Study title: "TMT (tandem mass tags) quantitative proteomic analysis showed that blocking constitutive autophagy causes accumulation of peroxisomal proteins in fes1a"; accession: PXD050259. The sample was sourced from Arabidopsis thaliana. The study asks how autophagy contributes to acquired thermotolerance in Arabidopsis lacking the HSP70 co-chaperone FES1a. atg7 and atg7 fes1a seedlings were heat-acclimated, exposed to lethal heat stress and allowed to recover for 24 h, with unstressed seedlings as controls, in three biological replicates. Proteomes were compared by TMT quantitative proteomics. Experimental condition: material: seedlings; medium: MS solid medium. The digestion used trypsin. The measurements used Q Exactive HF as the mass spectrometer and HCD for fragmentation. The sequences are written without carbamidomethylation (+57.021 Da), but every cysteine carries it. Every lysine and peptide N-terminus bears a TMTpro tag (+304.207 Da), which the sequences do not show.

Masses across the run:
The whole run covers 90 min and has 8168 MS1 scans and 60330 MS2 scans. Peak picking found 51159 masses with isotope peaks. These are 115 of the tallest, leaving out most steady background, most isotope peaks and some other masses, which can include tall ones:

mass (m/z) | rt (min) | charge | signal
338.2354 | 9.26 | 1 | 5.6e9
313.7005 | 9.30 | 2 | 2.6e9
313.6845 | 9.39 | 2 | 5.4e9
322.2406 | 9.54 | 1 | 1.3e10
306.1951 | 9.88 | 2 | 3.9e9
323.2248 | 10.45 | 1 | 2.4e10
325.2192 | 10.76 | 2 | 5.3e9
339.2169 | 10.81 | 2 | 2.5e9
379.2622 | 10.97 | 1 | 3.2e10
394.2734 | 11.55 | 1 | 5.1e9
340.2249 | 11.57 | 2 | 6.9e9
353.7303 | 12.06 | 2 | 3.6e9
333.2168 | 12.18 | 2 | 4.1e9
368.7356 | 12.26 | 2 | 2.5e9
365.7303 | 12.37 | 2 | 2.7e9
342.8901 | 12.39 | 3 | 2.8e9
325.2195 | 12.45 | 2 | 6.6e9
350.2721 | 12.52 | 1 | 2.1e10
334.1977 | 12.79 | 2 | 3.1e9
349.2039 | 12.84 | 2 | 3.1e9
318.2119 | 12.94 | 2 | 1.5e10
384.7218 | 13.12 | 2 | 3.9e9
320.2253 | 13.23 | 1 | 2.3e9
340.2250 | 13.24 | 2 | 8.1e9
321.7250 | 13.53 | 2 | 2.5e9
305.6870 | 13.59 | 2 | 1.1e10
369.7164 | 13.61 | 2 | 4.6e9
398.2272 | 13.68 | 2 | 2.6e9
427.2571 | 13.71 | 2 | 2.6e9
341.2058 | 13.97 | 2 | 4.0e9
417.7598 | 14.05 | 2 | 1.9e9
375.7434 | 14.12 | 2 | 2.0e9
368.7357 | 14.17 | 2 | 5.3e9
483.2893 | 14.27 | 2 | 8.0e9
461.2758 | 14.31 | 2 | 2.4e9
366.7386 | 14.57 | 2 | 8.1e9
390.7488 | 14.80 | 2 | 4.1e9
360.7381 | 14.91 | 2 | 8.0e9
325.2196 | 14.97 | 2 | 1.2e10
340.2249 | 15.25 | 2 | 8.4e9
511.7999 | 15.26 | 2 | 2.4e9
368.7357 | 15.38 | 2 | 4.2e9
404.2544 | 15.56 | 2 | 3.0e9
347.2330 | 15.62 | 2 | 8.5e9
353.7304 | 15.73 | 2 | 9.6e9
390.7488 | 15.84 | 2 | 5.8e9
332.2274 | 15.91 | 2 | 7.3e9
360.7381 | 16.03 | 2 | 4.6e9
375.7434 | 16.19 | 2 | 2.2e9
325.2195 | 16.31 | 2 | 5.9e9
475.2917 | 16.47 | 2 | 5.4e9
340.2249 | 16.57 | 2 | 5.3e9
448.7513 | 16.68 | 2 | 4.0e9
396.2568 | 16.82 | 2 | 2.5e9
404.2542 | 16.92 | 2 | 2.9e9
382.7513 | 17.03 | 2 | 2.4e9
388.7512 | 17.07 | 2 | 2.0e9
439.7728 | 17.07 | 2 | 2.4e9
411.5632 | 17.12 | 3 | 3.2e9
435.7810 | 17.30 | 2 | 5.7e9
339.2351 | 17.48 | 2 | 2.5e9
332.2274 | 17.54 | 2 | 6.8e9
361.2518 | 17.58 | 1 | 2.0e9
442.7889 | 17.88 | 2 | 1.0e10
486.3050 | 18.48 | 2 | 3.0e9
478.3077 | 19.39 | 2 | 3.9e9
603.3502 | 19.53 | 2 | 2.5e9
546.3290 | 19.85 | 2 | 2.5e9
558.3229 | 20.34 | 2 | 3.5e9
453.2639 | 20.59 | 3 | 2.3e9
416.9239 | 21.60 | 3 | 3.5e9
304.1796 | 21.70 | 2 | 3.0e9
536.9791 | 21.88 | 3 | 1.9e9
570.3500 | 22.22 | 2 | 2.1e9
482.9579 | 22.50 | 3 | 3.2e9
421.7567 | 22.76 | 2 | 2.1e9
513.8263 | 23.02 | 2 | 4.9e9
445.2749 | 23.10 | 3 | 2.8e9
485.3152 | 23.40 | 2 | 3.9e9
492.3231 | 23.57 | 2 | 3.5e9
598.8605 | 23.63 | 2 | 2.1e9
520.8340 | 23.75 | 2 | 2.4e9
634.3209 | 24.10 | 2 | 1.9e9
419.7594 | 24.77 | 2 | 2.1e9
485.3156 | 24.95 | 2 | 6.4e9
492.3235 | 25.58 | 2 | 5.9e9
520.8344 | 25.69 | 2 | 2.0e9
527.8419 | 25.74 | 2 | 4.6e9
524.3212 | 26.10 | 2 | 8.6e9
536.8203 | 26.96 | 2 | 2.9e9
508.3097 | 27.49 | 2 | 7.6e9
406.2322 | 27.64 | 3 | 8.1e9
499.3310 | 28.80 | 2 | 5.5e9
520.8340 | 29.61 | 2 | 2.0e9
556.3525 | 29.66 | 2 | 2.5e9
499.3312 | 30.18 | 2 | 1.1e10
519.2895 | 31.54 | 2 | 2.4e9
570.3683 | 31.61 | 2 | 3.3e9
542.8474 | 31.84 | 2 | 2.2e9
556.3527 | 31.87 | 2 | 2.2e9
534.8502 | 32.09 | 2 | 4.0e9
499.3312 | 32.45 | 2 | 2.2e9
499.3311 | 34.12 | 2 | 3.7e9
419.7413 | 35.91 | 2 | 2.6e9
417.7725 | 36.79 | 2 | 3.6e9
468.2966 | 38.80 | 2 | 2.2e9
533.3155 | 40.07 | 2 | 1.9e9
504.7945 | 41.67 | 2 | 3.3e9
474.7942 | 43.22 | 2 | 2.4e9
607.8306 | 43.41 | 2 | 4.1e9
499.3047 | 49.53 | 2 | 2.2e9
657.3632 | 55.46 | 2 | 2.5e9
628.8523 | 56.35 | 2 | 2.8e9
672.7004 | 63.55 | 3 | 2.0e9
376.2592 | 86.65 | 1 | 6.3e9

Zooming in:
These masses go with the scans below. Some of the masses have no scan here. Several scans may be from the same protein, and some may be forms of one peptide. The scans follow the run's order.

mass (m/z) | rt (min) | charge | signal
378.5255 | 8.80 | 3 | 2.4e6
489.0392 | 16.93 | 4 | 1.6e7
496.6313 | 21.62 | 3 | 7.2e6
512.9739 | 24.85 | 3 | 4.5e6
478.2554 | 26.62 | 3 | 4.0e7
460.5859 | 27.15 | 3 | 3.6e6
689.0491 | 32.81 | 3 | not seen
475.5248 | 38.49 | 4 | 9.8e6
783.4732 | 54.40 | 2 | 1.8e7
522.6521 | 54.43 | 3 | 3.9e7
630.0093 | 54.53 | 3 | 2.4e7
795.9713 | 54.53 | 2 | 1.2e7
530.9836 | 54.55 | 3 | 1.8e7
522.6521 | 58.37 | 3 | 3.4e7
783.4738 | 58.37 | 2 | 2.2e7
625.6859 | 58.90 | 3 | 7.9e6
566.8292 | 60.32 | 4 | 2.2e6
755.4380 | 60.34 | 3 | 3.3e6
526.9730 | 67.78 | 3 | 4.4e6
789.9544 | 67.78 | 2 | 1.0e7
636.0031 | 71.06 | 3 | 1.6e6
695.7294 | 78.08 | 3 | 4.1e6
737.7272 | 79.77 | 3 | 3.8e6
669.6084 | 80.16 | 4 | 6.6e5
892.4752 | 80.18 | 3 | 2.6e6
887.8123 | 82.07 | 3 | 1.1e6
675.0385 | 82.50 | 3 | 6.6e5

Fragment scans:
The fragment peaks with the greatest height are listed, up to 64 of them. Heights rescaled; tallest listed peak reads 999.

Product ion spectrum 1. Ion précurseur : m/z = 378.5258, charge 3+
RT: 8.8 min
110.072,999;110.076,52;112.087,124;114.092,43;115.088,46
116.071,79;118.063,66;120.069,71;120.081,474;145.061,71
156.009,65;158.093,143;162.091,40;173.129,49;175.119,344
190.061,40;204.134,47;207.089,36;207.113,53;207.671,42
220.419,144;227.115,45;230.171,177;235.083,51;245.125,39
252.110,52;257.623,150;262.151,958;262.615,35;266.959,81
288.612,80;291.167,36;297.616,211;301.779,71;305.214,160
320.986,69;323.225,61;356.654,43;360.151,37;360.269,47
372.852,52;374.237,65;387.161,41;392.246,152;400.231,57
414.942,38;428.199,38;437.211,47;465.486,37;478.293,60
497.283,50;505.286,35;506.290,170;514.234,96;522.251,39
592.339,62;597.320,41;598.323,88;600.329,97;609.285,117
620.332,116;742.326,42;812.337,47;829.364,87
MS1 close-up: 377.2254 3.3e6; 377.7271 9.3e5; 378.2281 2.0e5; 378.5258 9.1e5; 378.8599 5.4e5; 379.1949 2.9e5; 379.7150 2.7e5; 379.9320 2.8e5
Explained peaks:
ion	m/z
y1 +R	175.119
y2 +S	262.151
y4 +HD	514.234
y4^2	257.623
y6 +NN	742.326
b1 +S	392.246
b2 +N	506.290
b3 +N	620.332
y1-NH3	158.093
y2-NH3	245.125
y3-NH3	360.151
b5-NH3^2	428.199
a2	478.293
a3	592.339
parent-NH3^3	372.852
internal-NH	252.110
H immonium	110.072
R-NH3 immonium	112.087
intact tag	305.214
Peptide matches:
  SNNHDSR 95%
From: Uncharacterized protein (C24_LOCUS18409, A0A5S9XU78)

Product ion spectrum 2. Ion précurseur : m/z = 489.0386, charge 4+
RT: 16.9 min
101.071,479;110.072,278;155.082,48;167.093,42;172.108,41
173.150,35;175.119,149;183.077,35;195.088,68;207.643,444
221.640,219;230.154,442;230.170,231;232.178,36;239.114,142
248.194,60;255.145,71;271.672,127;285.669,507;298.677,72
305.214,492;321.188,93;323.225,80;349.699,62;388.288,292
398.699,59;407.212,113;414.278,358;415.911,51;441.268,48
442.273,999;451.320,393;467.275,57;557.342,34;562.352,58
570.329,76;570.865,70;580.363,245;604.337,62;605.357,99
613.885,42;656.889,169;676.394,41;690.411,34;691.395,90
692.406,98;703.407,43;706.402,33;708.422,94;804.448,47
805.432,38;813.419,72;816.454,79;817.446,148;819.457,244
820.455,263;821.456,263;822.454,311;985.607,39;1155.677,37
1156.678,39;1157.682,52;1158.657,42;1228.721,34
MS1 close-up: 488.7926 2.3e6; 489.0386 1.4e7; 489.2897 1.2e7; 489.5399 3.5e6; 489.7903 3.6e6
Explained peaks:
ion	m/z
y1 +K	451.320
y2 +E	580.363
y3 +Q	708.422
y4^2 +K	570.865
y6^2 +GD	656.889
y7^2 +A	692.406
b1 +H	442.273
b1^2	221.640
b2 +Q	570.329
b2^2	285.669
b3^2 +A	321.188
b4^2 +G	349.699
b5 +D	813.419
b5^2	407.212
b6^3 +K	415.911
y2-H2O	562.352
y3-H2O	690.411
y3-NH3	691.395
b5-NH3^2	398.699
a1	414.278
internal-GDK	605.357
internal-DKQ	676.394
internal-DKQE	805.432
Q immonium	101.071
H immonium	110.072
intact tag	305.214
Peptide matches:
  HQAGDKQEK 99%
From: Protein REBELOTE (RBL, Q0WVH0)

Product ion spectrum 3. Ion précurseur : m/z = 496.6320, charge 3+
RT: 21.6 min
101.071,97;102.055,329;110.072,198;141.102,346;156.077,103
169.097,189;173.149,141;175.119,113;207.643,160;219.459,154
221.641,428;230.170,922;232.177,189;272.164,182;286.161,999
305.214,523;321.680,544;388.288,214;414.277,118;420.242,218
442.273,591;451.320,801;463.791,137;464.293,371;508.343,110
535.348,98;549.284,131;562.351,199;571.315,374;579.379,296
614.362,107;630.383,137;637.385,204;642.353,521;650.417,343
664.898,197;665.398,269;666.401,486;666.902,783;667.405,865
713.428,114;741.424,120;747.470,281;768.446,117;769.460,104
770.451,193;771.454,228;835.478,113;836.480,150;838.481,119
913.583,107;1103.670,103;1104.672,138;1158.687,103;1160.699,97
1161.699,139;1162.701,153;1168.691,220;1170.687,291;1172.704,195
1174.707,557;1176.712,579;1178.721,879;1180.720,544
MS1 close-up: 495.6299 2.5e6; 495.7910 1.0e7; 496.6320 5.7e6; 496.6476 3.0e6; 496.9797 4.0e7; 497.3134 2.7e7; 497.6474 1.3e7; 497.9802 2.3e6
Explained peaks:
ion	m/z
y1 +K	451.320
y2 +Q	579.379
y3 +A	650.417
y4 +P	747.470
b1 +H	442.273
b1^2	221.641
b2 +E	571.315
b2^2	286.161
b3 +A	642.353
b3^2	321.680
b4 +V	741.424
b5 +P	838.481
y2-NH3	562.351
a1	414.277
a3	614.362
a4	713.428
Q immonium	101.071
E immonium	102.055
H immonium	110.072
intact tag	305.214
Peptide matches:
  HEAVPAQK 99%
From: hypothetical protein (AT9943_LOCUS1823, A0A7G2DUH3)

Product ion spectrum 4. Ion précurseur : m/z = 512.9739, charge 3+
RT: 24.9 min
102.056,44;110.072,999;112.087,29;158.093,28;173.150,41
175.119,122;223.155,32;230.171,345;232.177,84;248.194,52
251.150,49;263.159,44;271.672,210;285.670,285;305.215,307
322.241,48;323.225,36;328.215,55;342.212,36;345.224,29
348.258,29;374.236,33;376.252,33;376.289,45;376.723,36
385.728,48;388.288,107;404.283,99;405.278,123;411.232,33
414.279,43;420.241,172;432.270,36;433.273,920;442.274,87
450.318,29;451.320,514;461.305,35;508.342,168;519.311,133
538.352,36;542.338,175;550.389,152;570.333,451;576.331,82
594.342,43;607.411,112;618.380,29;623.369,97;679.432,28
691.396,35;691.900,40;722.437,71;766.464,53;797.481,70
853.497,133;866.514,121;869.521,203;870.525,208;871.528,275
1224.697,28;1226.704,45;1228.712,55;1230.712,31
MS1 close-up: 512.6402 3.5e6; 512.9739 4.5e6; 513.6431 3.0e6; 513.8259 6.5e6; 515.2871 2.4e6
Explained peaks:
ion	m/z
y1 +K	451.320
y2 +V	550.389
y3 +E	679.432
y4 +S	766.464
y5 +S	853.497
b1 +Q	433.273
b2 +H	570.333
b2^2	285.670
b3^2 +I	342.212
b4^2 +S	385.728
b4-H2O^2	376.723
b5-H2O^2	420.241
a1	405.278
a2	542.338
internal-HI-CO	223.155
internal-HI	251.150
E immonium	102.056
H immonium	110.072
intact tag	305.215
Peptide matches:
  QHISSEVK with an M+1 precursor 99%
From: hypothetical protein (AT9943_LOCUS1823, A0A7G2DUH3)

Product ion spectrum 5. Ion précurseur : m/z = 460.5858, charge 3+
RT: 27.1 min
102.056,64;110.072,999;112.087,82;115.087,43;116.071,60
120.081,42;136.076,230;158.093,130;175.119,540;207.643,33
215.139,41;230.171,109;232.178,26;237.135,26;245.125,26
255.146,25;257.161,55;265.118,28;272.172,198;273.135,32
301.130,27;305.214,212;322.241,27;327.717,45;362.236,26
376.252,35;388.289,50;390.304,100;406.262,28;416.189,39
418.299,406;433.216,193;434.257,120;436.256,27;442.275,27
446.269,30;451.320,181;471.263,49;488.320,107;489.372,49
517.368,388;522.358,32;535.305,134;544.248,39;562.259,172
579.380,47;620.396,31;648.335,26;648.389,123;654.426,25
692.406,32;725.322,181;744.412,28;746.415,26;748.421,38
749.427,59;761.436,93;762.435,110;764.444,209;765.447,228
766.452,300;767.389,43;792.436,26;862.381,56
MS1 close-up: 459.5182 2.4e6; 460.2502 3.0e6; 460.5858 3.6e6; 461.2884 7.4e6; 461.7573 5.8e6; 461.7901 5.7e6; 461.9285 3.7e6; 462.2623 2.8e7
Explained peaks:
ion	m/z
y1 +R	175.119
y5	433.216
y6 +E	562.259
y7 +Y	725.322
y8 +H	862.381
b1 +L	418.299
b2 +V	517.368
b3 +H	654.426
b3^2	327.717
y1-NH3	158.093
y2-NH3	245.125
y5-NH3	416.189
y6-H2O	544.248
a1	390.304
a2	489.372
internal-VH	237.135
internal-HY-CO	273.135
internal-HY	301.130
E immonium	102.056
H immonium	110.072
R-NH3 immonium	112.087
Y immonium	136.076
intact tag	305.214
Peptide matches:
  LVHYEGGGSR with an M+1 precursor 99%
From: beta-galactosidase (AT9943_LOCUS13609, A0A7G2EWN3)

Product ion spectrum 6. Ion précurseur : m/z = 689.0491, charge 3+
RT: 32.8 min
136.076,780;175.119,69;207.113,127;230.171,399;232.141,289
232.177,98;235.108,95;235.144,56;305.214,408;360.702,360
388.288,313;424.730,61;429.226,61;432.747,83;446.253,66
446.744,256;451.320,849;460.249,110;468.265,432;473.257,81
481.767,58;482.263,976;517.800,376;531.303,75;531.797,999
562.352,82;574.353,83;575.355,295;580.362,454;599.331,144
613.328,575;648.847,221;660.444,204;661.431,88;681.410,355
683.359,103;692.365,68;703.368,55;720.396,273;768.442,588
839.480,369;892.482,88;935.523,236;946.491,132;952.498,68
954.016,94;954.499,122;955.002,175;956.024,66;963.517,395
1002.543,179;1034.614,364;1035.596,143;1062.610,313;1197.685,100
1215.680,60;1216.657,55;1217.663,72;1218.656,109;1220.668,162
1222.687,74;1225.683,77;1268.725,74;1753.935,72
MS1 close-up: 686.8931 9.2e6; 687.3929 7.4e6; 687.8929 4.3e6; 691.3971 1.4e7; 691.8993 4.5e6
Explained peaks:
ion	m/z
y1 +K	451.320
y2 +E	580.362
y3 +T	681.410
y4 +S	768.442
y5 +A	839.480
y6 +Y	1002.543
b4	720.396
b4^2	360.702
b6 +AT	892.482
b6^2	446.744
b7 +A	963.517
b7^2	482.263
b8^2 +V	531.797
b9^2 +Y	613.328
b10^2 +A	648.847
b11^2 +S	692.365
y2-H2O	562.352
b4-NH3	703.368
b7-NH3	946.491
b7-H2O^2	473.257
b11-H2O^2	683.359
a7	935.523
internal-YA-CO	207.113
internal-YA	235.108
Y immonium	136.076
intact tag	305.214
Peptide matches:
  RSGDATAVYASTEK with an M+1 precursor 99%
From: Bifunctional UDP-glucose 4-epimerase and UDP-xylose 4-epimerase 1 (UGE1, Q42605)

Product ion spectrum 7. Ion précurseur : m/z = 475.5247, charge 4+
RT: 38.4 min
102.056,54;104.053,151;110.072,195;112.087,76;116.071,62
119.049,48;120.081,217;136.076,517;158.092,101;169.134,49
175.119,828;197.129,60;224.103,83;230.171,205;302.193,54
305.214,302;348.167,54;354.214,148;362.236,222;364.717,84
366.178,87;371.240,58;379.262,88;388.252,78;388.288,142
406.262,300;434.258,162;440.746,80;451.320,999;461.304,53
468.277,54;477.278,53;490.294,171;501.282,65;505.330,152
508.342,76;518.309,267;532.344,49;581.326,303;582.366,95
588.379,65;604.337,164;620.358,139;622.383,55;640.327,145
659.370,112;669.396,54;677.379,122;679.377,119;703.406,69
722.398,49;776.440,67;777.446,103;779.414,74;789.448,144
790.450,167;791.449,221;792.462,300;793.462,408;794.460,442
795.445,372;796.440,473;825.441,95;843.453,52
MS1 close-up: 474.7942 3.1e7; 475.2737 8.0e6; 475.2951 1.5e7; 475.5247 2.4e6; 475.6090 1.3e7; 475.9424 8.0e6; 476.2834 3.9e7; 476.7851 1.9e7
Explained peaks:
ion	m/z
y1 +K	451.320
y2 +H	588.379
y3 +D	703.406
y5^2 +HL	477.278
b1 +G	362.236
b2 +Q	490.294
b3 +N	604.337
y5-H2O^2	468.277
internal-EVH-H2O	348.167
internal-EVH	366.178
E immonium	102.056
H immonium	110.072
intact tag	305.214
Peptide matches:
  GQNIEVHLDHK with an M+1 precursor 99%
From: beta-galactosidase (AT9943_LOCUS13609, A0A7G2EWN3)

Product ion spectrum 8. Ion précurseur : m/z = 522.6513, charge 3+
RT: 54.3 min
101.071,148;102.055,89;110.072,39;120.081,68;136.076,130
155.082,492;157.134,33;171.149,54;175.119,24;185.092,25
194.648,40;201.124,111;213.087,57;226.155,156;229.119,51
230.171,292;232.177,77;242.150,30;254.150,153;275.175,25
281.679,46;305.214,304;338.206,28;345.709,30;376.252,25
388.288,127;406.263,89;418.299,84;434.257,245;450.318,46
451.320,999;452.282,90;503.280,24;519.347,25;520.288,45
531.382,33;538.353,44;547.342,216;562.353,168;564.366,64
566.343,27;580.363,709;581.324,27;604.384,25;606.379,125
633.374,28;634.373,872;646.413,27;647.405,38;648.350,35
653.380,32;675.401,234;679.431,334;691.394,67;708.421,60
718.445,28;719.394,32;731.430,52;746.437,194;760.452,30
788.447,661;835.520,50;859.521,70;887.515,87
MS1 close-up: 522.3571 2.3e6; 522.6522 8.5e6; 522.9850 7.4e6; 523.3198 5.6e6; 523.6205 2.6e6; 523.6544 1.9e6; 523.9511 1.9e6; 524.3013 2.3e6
Explained peaks:
ion	m/z
y1 +K	451.320
y2 +E	580.363
y3 +V	679.431
y5 +GV	835.520
b1 +T	406.263
b3 +DI	634.373
b4 +P	731.430
b5 +G	788.447
b6 +V	887.515
y2-H2O	562.353
y2-H2O^2	281.679
b2-H2O	503.280
a3	606.379
a5	760.452
a6	859.521
internal-PG	155.082
internal-DI-CO	201.124
internal-DI	229.119
internal-PGV	254.150
E immonium	102.055
intact tag	305.214
Peptide matches:
  TDIPGVVEK 99%
From: Alcohol dehydrogenase class-P (ADH1, P06525)

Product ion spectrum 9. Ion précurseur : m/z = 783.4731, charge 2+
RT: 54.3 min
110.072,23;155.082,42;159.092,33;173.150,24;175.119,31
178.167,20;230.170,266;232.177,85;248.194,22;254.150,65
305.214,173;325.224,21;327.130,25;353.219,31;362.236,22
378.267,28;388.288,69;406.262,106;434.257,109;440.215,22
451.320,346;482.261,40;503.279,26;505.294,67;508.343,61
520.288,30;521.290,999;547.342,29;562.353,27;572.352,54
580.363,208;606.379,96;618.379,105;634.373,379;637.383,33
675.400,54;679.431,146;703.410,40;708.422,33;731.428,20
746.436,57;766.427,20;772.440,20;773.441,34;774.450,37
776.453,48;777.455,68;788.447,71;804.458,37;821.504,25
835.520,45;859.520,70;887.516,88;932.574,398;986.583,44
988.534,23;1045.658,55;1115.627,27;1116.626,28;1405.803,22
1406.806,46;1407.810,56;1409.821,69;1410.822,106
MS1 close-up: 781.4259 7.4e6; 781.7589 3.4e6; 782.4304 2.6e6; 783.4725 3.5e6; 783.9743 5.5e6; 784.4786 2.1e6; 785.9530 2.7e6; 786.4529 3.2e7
The same neutral mass as scan 8, in a different charge state and at about the same time. The peaks in common include scan 8's b3, b4, b5, b6, y1, y2, y3 and y5.
Explained peaks:
ion	m/z
y1 +K	451.320
y2 +E	580.363
y3 +V	679.431
y5 +GV	835.520
y6 +P	932.574
y7 +I	1045.658
b1 +T	406.262
b2 +D	521.290
b3 +I	634.373
b4 +P	731.428
b5 +G	788.447
b6 +V	887.516
b7 +V	986.583
b8 +E	1115.627
y2-H2O	562.353
b2-H2O	503.279
a1	378.267
a3	606.379
a6	859.520
internal-PG	155.082
internal-PGV	254.150
internal-PGVV	353.219
internal-PGVVE	482.261
intact tag	305.214
b8 M+1	1116.626
Peptide matches:
  TDIPGVVEK 99%
From: Alcohol dehydrogenase class-P (ADH1, P06525)

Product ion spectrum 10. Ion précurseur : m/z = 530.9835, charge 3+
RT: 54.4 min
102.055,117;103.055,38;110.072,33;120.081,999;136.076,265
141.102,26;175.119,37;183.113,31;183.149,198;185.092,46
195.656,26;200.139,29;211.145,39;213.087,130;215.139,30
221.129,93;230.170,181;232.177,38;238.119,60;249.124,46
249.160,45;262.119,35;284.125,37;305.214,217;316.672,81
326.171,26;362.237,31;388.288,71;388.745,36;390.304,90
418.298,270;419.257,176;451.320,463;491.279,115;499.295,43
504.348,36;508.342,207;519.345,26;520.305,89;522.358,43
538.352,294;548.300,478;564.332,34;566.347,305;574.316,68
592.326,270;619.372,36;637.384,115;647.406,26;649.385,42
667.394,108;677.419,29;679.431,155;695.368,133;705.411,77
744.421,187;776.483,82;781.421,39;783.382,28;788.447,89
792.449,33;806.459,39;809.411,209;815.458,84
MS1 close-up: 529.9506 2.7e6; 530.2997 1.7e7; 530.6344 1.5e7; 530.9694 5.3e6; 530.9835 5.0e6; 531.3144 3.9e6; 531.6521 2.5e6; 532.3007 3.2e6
Explained peaks:
ion	m/z
y1 +K	451.320
y2 +D	566.347
y3 +L	679.431
y4 +P	776.483
y4^2	388.745
b1 +I	418.298
b4 +NPD	744.421
b5 +A	815.458
a1	390.304
a2	504.348
internal-PDA	284.125
internal-PLD	326.171
intact tag	305.214
Peptide matches:
  INPDAPLDK 99%
From: Alcohol dehydrogenase class-P (ADH1, P06525)

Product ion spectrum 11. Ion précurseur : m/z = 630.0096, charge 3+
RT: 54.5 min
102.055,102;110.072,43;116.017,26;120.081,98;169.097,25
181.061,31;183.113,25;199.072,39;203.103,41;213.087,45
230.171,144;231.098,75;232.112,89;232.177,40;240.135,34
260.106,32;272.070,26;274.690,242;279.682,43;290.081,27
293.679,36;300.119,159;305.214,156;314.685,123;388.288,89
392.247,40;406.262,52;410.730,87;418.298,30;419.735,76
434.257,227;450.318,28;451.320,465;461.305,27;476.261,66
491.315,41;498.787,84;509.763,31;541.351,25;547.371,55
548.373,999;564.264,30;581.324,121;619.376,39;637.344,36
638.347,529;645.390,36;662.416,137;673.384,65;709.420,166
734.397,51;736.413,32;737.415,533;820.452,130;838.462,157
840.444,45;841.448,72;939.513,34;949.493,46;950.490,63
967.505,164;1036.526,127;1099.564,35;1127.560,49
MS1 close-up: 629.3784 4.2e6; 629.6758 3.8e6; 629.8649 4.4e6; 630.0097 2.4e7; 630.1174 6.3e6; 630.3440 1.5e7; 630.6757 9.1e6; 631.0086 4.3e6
Explained peaks:
ion	m/z
y1 +K	451.320
y2 +P	548.373
y2^2	274.690
y3 +N	662.416
b1 +E	434.257
b2 +F	581.324
b3 +G	638.347
b4 +V	737.415
b5 +T	838.462
b6 +E	967.505
y3-NH3	645.390
b5-H2O	820.452
b6-H2O	949.493
a1	406.262
a4	709.420
a6	939.513
internal-TE-CO	203.103
internal-TE-H2O	213.087
internal-TE	231.098
internal-CV-CO	232.112
internal-CV	260.106
internal-EC-H2O	272.070
internal-EC	290.081
E immonium	102.055
F immonium	120.081
intact tag	305.214
Peptide matches:
  EFGVTECVNPK 99%
From: Alcohol dehydrogenase class-P (ADH1, P06525)

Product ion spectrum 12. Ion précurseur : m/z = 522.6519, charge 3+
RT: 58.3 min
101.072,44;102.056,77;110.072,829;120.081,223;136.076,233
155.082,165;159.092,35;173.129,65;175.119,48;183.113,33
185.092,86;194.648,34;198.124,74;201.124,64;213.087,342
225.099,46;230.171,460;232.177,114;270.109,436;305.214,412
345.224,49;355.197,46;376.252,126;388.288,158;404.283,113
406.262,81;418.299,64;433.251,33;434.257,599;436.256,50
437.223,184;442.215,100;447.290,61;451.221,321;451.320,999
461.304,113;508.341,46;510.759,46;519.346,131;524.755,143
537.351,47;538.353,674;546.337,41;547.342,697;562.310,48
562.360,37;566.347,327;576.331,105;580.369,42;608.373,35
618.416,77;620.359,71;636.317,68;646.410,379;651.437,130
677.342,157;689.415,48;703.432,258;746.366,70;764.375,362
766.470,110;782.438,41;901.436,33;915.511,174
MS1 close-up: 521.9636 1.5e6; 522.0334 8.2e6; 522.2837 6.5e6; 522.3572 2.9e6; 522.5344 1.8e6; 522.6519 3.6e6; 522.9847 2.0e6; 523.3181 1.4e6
Explained peaks:
ion	m/z
y1 +K	451.320
y2 +S	538.353
y3 +L	651.437
y4 +D	766.470
b1 +E	434.257
b2 +L	547.342
b3 +V	646.410
b4 +G	703.432
b6 +PD	915.511
a1	406.262
a2	519.346
a3	618.416
internal-GPD	270.109
E immonium	102.056
intact tag	305.214
Peptide matches:
  ELVGPDLSK 99%
From: Bifunctional UDP-glucose 4-epimerase and UDP-xylose 4-epimerase 1 (UGE1, Q42605)

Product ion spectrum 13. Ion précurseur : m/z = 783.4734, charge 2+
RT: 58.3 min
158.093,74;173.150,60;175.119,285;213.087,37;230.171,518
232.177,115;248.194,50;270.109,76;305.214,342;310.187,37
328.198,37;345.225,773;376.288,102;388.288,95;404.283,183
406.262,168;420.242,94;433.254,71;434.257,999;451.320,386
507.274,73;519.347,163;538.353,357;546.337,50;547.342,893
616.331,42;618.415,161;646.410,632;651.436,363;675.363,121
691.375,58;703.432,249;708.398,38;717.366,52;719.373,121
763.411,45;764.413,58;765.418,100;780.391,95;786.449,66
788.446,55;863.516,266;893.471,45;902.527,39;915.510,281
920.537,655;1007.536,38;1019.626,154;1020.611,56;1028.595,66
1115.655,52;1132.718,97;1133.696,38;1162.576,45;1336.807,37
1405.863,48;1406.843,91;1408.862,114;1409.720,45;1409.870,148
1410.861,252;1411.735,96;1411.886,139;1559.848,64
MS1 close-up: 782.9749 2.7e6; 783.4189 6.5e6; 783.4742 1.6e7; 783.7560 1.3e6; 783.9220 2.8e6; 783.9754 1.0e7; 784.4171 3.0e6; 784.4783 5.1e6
Same neutral mass as scan 12, at another charge and at about the same time. The peaks in common include that scan's b1, b2, b3, b4, b6, y1, y2 and y3.
Explained peaks:
ion	m/z
y1 +K	451.320
y2 +S	538.353
y3 +L	651.436
y5 +PD	863.516
y6 +G	920.537
b1 +E	434.257
b2 +L	547.342
b3 +V	646.410
b4 +G	703.432
b6 +PD	915.510
b7 +L	1028.595
y6-H2O	902.527
y8-NH3	1115.655
a1	406.262
a2	519.347
a3	618.415
internal-PD	213.087
internal-GPD	270.109
intact tag	305.214
Peptide matches:
  ELVGPDLSK 99%
From: Bifunctional UDP-glucose 4-epimerase and UDP-xylose 4-epimerase 1 (UGE1, Q42605)

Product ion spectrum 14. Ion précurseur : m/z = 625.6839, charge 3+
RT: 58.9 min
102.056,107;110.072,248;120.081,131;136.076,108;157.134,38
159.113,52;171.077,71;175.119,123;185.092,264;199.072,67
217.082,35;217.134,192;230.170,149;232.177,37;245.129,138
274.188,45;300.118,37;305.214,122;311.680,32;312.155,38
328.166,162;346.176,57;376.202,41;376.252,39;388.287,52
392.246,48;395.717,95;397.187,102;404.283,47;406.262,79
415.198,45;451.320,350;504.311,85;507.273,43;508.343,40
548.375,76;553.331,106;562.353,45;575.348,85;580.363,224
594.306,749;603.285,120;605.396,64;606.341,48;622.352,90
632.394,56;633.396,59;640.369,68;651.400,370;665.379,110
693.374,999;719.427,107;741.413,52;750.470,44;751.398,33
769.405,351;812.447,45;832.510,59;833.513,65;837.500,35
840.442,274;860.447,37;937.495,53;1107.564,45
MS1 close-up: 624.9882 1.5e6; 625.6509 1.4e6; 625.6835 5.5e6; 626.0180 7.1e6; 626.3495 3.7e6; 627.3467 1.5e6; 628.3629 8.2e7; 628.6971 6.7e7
Explained peaks:
ion	m/z
y1 +K	451.320
y2 +E	580.363
y3 +A	651.400
y4 +V	750.470
y5 +S	837.500
b1 +S	392.246
b3 +SD	594.306
b4 +V	693.374
b6 +PF	937.495
y2-H2O	562.353
b8-H2O	1107.564
a4	665.379
internal-PF-CO	217.134
internal-PF	245.129
internal-DVP	312.155
internal-PFT-H2O	328.166
internal-PFT	346.176
E immonium	102.056
F immonium	120.081
intact tag	305.214
Peptide matches:
  SSDVPFTSVAEK 99%
From: hypothetical protein (AT9943_LOCUS1823, A0A7G2DUH3)

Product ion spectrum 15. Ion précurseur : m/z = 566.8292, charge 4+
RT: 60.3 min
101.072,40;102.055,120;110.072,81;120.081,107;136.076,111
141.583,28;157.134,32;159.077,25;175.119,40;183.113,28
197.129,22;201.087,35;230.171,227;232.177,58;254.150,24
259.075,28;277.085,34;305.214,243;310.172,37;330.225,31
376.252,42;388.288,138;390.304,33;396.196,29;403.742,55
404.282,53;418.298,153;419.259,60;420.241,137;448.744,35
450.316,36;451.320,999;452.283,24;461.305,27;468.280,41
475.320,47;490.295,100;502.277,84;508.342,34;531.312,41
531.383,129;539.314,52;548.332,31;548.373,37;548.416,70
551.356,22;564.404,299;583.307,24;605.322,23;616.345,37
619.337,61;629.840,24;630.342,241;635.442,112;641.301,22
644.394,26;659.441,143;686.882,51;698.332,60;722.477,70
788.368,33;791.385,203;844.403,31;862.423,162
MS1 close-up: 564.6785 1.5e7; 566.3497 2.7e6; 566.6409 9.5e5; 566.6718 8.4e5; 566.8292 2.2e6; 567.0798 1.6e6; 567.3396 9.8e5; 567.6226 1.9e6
Explained peaks:
ion	m/z
y1 +K	451.320
y2 +L	564.404
b1 +Y	468.280
b2 +D	583.307
b3 +D	698.332
b5^2 +EK	630.342
b6^2 +L	686.882
Q immonium	101.072
E immonium	102.055
Y immonium	136.076
intact tag	305.214
Peptide matches:
  YDDEKLAEQLK 99%
From: hypothetical protein (AT9943_LOCUS1823, A0A7G2DUH3)

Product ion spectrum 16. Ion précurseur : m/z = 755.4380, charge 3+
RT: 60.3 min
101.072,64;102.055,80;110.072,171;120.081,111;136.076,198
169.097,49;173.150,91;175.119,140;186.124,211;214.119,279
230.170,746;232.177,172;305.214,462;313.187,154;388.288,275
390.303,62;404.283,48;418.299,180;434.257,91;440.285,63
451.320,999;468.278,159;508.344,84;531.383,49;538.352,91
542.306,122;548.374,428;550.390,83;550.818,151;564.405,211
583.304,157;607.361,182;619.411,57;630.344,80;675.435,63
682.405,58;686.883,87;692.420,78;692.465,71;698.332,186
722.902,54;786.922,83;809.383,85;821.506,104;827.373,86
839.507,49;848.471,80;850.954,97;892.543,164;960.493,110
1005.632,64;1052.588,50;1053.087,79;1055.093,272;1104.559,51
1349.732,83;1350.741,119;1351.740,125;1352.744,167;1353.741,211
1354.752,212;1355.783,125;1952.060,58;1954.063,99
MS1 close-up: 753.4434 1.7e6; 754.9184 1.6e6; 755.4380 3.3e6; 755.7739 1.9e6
Same neutral mass as scan 15, in a different charge state and at about the same time. Recurring here: that scan's b1, b2, b3, b5^2, b6^2, y1 and y2.
Explained peaks:
ion	m/z
y1 +K	451.320
y2 +L	564.405
y3 +Q	692.465
y4 +E	821.506
y5 +A	892.543
y6 +L	1005.632
b1 +Y	468.278
b2 +D	583.304
b3 +D	698.332
b4 +E	827.373
b5^2 +K	630.344
b6^2 +L	686.883
b8^2 +AE	786.922
b9^2 +Q	850.954
y3-NH3	675.435
b6-H2O	1354.752
a1	440.285
Q immonium	101.072
E immonium	102.055
Y immonium	136.076
intact tag	305.214
Peptide matches:
  YDDEKLAEQLK 99%
From: hypothetical protein (AT9943_LOCUS1823, A0A7G2DUH3)

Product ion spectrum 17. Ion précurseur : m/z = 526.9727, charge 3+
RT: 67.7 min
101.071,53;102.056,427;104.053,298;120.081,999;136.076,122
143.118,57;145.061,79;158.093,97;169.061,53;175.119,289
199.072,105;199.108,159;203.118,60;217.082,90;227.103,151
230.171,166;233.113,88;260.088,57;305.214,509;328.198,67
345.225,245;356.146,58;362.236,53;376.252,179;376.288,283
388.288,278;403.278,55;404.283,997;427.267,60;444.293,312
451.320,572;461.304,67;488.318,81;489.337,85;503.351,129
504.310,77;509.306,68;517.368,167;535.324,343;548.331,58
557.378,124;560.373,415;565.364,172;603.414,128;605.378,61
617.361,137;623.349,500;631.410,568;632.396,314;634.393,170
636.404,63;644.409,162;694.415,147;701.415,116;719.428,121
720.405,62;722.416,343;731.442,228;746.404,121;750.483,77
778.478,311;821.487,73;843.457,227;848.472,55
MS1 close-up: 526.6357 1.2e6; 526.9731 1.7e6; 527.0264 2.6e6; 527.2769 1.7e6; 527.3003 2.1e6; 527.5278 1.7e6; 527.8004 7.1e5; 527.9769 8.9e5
Explained peaks:
ion	m/z
y1 +R	175.119
y3 +GI	345.225
y4 +V	444.293
y5 +I	557.378
y6 +S	644.409
y7 +S	731.442
b1 +V	404.283
b2 +L	517.368
b3 +D	632.396
b4 +S	719.428
b5 +E	848.472
y1-NH3	158.093
y3-NH3	328.198
y4-NH3	427.267
y8-NH3	843.457
b4-H2O	701.415
a1	376.288
E immonium	102.056
intact tag	305.214
Peptide matches:
  VLDSESSIVGIR 99%
From: beta-galactosidase (AT9943_LOCUS13609, A0A7G2EWN3)

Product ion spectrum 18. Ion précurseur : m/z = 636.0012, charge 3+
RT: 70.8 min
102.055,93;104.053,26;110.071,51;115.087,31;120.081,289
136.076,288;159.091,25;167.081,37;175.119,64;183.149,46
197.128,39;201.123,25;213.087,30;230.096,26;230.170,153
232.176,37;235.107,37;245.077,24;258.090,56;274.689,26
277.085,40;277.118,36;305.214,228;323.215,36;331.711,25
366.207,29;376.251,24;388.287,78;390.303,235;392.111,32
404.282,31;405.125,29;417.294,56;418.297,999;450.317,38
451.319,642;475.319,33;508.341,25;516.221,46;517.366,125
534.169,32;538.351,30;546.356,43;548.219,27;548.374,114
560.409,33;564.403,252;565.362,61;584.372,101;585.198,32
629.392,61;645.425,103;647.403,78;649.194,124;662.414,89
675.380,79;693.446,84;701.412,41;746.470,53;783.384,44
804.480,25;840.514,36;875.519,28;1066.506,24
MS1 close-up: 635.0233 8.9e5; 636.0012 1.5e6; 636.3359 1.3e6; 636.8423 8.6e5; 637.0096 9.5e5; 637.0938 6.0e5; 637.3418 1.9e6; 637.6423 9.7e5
Explained peaks:
ion	m/z
y1 +K	451.319
y2 +L	564.403
y3 +E	693.446
y4 +F	840.514
b1 +I	418.297
b3 +PC	675.380
a1	390.303
internal-PC-CO	230.096
internal-ED	245.077
internal-PC	258.090
internal-M[+15.9949]E	277.085
internal-FE	277.118
internal-M[+15.9949]ED	392.111
internal-PCM[+15.9949]	405.125
internal-PCM[+15.9949]E	534.169
internal-PCM[+15.9949]ED	649.194
E immonium	102.055
M immonium	104.053
F immonium	120.081
intact tag	305.214
Peptide matches:
  IPCM[+15.9949]EDFELK 99%
From: Bifunctional UDP-glucose 4-epimerase and UDP-xylose 4-epimerase 1 (UGE1, Q42605)

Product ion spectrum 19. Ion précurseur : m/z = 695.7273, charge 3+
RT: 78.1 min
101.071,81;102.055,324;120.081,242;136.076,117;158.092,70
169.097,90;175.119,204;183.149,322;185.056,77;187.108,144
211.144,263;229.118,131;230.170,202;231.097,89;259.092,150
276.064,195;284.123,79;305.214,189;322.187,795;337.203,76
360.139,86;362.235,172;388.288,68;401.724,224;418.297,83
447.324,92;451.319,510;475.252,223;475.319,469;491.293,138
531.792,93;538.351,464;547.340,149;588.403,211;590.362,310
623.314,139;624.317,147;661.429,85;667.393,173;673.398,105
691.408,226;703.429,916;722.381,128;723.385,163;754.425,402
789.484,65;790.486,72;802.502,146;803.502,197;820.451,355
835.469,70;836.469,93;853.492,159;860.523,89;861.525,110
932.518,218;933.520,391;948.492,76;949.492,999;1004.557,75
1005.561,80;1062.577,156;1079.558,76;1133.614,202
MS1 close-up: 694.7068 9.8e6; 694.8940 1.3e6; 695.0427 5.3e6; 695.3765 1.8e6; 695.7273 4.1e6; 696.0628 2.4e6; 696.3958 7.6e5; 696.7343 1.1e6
Explained peaks:
ion	m/z
y1 +K	451.319
y2 +S	538.351
y3 +E	667.393
y4 +S	754.425
y5 +V	853.492
b1 +W	491.293
b2 +V	590.362
b3 +T	691.408
b4 +E	820.451
b5 +E	949.492
b6 +L	1062.577
b7 +A	1133.614
y5-NH3	836.469
b3-H2O	673.398
internal-TEE	360.139
E immonium	102.055
intact tag	305.214
Peptide matches:
  WVTEELAVVSESK 99%
From: hypothetical protein (AT9943_LOCUS16536, A0A7G2F559)

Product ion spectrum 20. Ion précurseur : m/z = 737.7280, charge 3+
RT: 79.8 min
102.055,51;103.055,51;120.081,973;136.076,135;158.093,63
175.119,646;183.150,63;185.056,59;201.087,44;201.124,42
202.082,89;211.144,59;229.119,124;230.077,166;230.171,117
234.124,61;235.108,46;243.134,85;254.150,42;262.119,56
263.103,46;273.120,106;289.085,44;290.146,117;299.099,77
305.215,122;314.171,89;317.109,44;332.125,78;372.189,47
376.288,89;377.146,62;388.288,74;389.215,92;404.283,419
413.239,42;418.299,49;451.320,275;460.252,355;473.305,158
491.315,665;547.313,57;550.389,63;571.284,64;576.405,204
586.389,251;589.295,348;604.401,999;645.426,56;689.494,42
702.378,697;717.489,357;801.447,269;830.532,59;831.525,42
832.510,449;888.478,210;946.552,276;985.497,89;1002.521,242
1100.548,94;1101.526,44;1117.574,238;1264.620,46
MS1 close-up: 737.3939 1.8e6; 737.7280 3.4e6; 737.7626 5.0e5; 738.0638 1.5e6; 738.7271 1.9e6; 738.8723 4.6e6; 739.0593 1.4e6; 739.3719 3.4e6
Explained peaks:
ion	m/z
y1 +R	175.119
y2 +D	290.146
y3 +V	389.215
y4 +A	460.252
y5 +E	589.295
y6 +I	702.378
y7 +V	801.447
y8 +S	888.478
y9 +N	1002.521
y11 +FD	1264.620
b1 +V	404.283
b2 +S	491.315
b3 +I	604.401
b4 +I	717.489
b5 +D	832.510
b6 +N	946.552
y1-NH3	158.093
y2-NH3	273.120
y3-NH3	372.189
y5-H2O	571.284
y9-NH3	985.497
b2-H2O	473.305
b3-H2O	586.389
a1	376.288
a3	576.405
internal-EA	201.087
internal-SI	201.124
internal-NS	202.082
internal-ID	229.119
internal-DN	230.077
internal-NF-CO	234.124
internal-FD-CO	235.108
internal-IE	243.134
internal-NF	262.119
internal-FD	263.103
internal-DNS-H2O	299.099
internal-IEA	314.171
internal-DNS	317.109
internal-DNF	377.146
internal-VIEA	413.239
E immonium	102.055
F immonium	120.081
intact tag	305.215
Peptide matches:
  VSIIDNFDNSVIEAVDR with an M+1 precursor 99%
From: Bifunctional UDP-glucose 4-epimerase and UDP-xylose 4-epimerase 1 (UGE1, Q42605)

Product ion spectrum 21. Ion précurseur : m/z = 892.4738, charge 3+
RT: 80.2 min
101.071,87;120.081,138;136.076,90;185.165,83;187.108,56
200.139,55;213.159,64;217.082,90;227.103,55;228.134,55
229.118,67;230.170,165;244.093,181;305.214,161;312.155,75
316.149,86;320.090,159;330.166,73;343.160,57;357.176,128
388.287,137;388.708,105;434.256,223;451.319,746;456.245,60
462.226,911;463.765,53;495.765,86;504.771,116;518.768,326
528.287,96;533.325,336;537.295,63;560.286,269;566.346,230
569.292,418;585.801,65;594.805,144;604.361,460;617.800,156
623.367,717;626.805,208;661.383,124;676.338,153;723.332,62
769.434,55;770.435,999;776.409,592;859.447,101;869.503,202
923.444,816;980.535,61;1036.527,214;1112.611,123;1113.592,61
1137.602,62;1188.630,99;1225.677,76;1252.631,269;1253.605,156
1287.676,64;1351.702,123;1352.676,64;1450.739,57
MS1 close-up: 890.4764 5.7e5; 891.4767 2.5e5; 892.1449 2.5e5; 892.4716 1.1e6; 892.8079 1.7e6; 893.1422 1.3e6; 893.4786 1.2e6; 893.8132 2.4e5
Explained peaks:
ion	m/z
y1 +K	451.319
y2 +D	566.346
y3 +G	623.367
y4 +F	770.435
y5 +V	869.503
y8 +LDQ	1225.677
b1 +E	434.256
b2 +V	533.325
b3 +A	604.361
b4 +G	661.383
b5 +D	776.409
b6 +M[+15.9949]	923.444
b7 +I	1036.527
b11	1450.739
y6-NH3	980.535
b6-CH4SO	859.447
b10-CH4SO	1287.676
internal-VL-CO	185.165
internal-QV-CO	200.139
internal-VL	213.159
internal-TD	217.082
internal-QV	228.134
internal-LD	229.118
internal-DQ	244.093
internal-ITD-H2O	312.155
internal-TDV	316.149
internal-GDM[+15.9949]	320.090
internal-ITD	330.166
internal-DQV	343.160
internal-LDQ	357.176
internal-VLDQ	456.245
Q immonium	101.071
F immonium	120.081
intact tag	305.214
Peptide matches:
  EVAGDM[+15.9949]ITDVVLDQVFGDK 99%
From: hypothetical protein (AT9943_LOCUS16536, A0A7G2F559)

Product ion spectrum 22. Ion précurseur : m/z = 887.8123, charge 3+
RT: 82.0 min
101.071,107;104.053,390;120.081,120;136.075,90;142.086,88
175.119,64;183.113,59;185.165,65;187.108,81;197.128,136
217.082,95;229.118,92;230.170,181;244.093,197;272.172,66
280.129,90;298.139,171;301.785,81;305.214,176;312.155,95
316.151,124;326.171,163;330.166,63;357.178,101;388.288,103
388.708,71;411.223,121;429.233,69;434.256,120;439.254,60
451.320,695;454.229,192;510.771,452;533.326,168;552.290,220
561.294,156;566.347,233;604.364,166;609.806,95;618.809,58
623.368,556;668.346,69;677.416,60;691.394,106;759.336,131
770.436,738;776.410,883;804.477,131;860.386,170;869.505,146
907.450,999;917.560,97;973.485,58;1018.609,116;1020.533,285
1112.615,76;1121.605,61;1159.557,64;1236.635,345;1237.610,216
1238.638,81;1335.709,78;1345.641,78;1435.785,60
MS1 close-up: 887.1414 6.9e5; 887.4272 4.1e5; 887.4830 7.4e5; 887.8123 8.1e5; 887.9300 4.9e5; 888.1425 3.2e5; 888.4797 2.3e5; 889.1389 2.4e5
Explained peaks:
ion	m/z
y1 +K	451.320
y2 +D	566.347
y3 +G	623.368
y4 +F	770.436
y5 +V	869.505
b1 +E	434.256
b2 +V	533.326
b3 +A	604.364
b5 +GD	776.410
b6 +M	907.450
b7 +I	1020.533
internal-TD	217.082
internal-LD	229.118
internal-DQ	244.093
internal-TDV-H2O	298.139
internal-ITD-H2O	312.155
internal-TDV	316.151
internal-ITD	330.166
internal-LDQ	357.178
internal-ITDV	429.233
Q immonium	101.071
M immonium	104.053
F immonium	120.081
intact tag	305.214
Peptide matches:
  EVAGDMITDVVLDQVFGDK with an M+2 precursor 98%
From: hypothetical protein (AT9943_LOCUS16536, A0A7G2F559)

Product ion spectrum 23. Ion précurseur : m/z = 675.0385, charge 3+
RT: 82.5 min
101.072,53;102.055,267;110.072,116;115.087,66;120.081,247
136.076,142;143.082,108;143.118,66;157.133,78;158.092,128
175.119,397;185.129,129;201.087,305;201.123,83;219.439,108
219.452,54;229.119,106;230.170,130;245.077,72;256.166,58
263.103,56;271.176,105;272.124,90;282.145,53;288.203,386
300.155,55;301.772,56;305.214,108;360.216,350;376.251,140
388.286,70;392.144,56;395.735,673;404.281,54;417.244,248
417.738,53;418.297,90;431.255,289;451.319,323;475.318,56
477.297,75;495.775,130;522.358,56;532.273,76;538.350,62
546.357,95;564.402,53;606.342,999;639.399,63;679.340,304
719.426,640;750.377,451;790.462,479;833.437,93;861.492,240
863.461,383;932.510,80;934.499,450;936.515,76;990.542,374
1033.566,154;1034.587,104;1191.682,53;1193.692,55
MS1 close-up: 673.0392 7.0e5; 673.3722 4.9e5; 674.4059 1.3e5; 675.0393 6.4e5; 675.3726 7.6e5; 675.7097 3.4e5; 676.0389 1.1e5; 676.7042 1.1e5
Explained peaks:
ion	m/z
y1 +R	175.119
y2 +I	288.203
y3 +E	417.244
y4 +D	532.273
y5 +F	679.340
y6 +A	750.377
y7 +L	863.461
y8 +A	934.499
y9 +V	1033.566
b1 +A	376.251
b2 +T	477.297
b3 +E	606.342
b4 +I	719.426
b5 +A	790.462
b6 +A	861.492
b7 +E	990.542
y1-NH3	158.092
y2-NH3	271.176
internal-AA-CO	115.087
internal-AA	143.082
internal-IA-CO	157.133
internal-IA	185.129
internal-AE	201.087
internal-EV-CO	201.123
internal-EV	229.119
internal-DE	245.077
internal-IAA	256.166
internal-FD	263.103
internal-AAE	272.124
internal-AEV-H2O	282.145
internal-AEV	300.155
internal-FDE	392.144
E immonium	102.055
F immonium	120.081
intact tag	305.214
Peptide matches:
  ATEIAAEVALAFDEIR 99%
From: Uncharacterized protein (C24_LOCUS18409, A0A5S9XU78)

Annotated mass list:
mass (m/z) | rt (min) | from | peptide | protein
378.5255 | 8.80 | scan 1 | SNNHDSR | Uncharacterized protein (A0A5S9XU78)
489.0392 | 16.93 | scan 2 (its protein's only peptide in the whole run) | HQAGDKQEK | RBL (rests on one peptide)
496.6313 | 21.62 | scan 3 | HEAVPAQK | hypothetical protein (A0A7G2DUH3)
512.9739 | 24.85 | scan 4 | QHISSEVK with an M+1 precursor | hypothetical protein (A0A7G2DUH3)
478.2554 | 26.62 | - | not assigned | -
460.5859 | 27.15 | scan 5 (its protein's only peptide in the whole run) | LVHYEGGGSR with an M+1 precursor | beta-galactosidase (A0A7G2EWN3) (rests on one peptide)
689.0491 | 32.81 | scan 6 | RSGDATAVYASTEK with an M+1 precursor | UGE1
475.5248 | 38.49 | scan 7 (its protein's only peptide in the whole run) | GQNIEVHLDHK with an M+1 precursor | beta-galactosidase (A0A7G2EWN3) (rests on one peptide)
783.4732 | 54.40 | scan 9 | TDIPGVVEK | ADH1
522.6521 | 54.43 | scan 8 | TDIPGVVEK | ADH1
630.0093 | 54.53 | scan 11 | EFGVTECVNPK | ADH1
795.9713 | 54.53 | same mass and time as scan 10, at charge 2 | INPDAPLDK | ADH1
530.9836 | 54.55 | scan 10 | INPDAPLDK | ADH1
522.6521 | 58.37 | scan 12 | ELVGPDLSK | UGE1
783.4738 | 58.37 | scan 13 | ELVGPDLSK | UGE1
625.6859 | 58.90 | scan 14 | SSDVPFTSVAEK | hypothetical protein (A0A7G2DUH3)
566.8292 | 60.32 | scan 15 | YDDEKLAEQLK | hypothetical protein (A0A7G2DUH3)
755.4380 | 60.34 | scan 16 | YDDEKLAEQLK | hypothetical protein (A0A7G2DUH3)
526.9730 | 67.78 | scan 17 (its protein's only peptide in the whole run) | VLDSESSIVGIR | beta-galactosidase (A0A7G2EWN3) (rests on one peptide)
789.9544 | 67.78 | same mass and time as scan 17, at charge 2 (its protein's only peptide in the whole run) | VLDSESSIVGIR | beta-galactosidase (A0A7G2EWN3) (rests on one peptide)
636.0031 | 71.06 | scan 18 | IPCM[+15.9949]EDFELK | UGE1
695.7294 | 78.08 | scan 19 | WVTEELAVVSESK | hypothetical protein (A0A7G2F559)
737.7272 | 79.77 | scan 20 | VSIIDNFDNSVIEAVDR with an M+1 precursor | UGE1
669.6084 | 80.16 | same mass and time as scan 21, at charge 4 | EVAGDM[+15.9949]ITDVVLDQVFGDK | hypothetical protein (A0A7G2F559)
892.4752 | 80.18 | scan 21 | EVAGDM[+15.9949]ITDVVLDQVFGDK | hypothetical protein (A0A7G2F559)
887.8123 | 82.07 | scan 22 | EVAGDMITDVVLDQVFGDK with an M+2 precursor | hypothetical protein (A0A7G2F559)
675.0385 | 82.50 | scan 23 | ATEIAAEVALAFDEIR | Uncharacterized protein (A0A5S9XU78)

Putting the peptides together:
- Scans 1 and 23: 2 peptides of Uncharacterized protein (C24_LOCUS18409, A0A5S9XU78). These scans cover residues 33-39 and 174-189 of its 266 residues.
- Scans 3, 4, 14, 15 and 16: 4 peptides of hypothetical protein (AT9943_LOCUS1823, A0A7G2DUH3). These scans cover residues 316-327, 427-434, 793-803 and 1104-1111 of its 1371 residues.
- Scans 5, 7 and 17: 3 peptides of beta-galactosidase (AT9943_LOCUS13609, A0A7G2EWN3). These scans cover residues 415-426, 579-588 and 1083-1093 of its 1361 residues.
- Scans 6, 12, 13, 18 and 20: 4 peptides of Bifunctional UDP-glucose 4-epimerase and UDP-xylose 4-epimerase 1 (UGE1, Q42605). These scans cover residues 33-49, 52-60, 144-153 and 303-316 of its 351 residues.
- Scans 8, 9, 10 and 11: 3 peptides of Alcohol dehydrogenase class-P (ADH1, P06525). These scans cover residues 163-171, 237-247 and 329-337 of its 379 residues.
- Scans 19, 21 and 22: 2 peptides of hypothetical protein (AT9943_LOCUS16536, A0A7G2F559). These scans cover residues 308-339 of its 869 residues.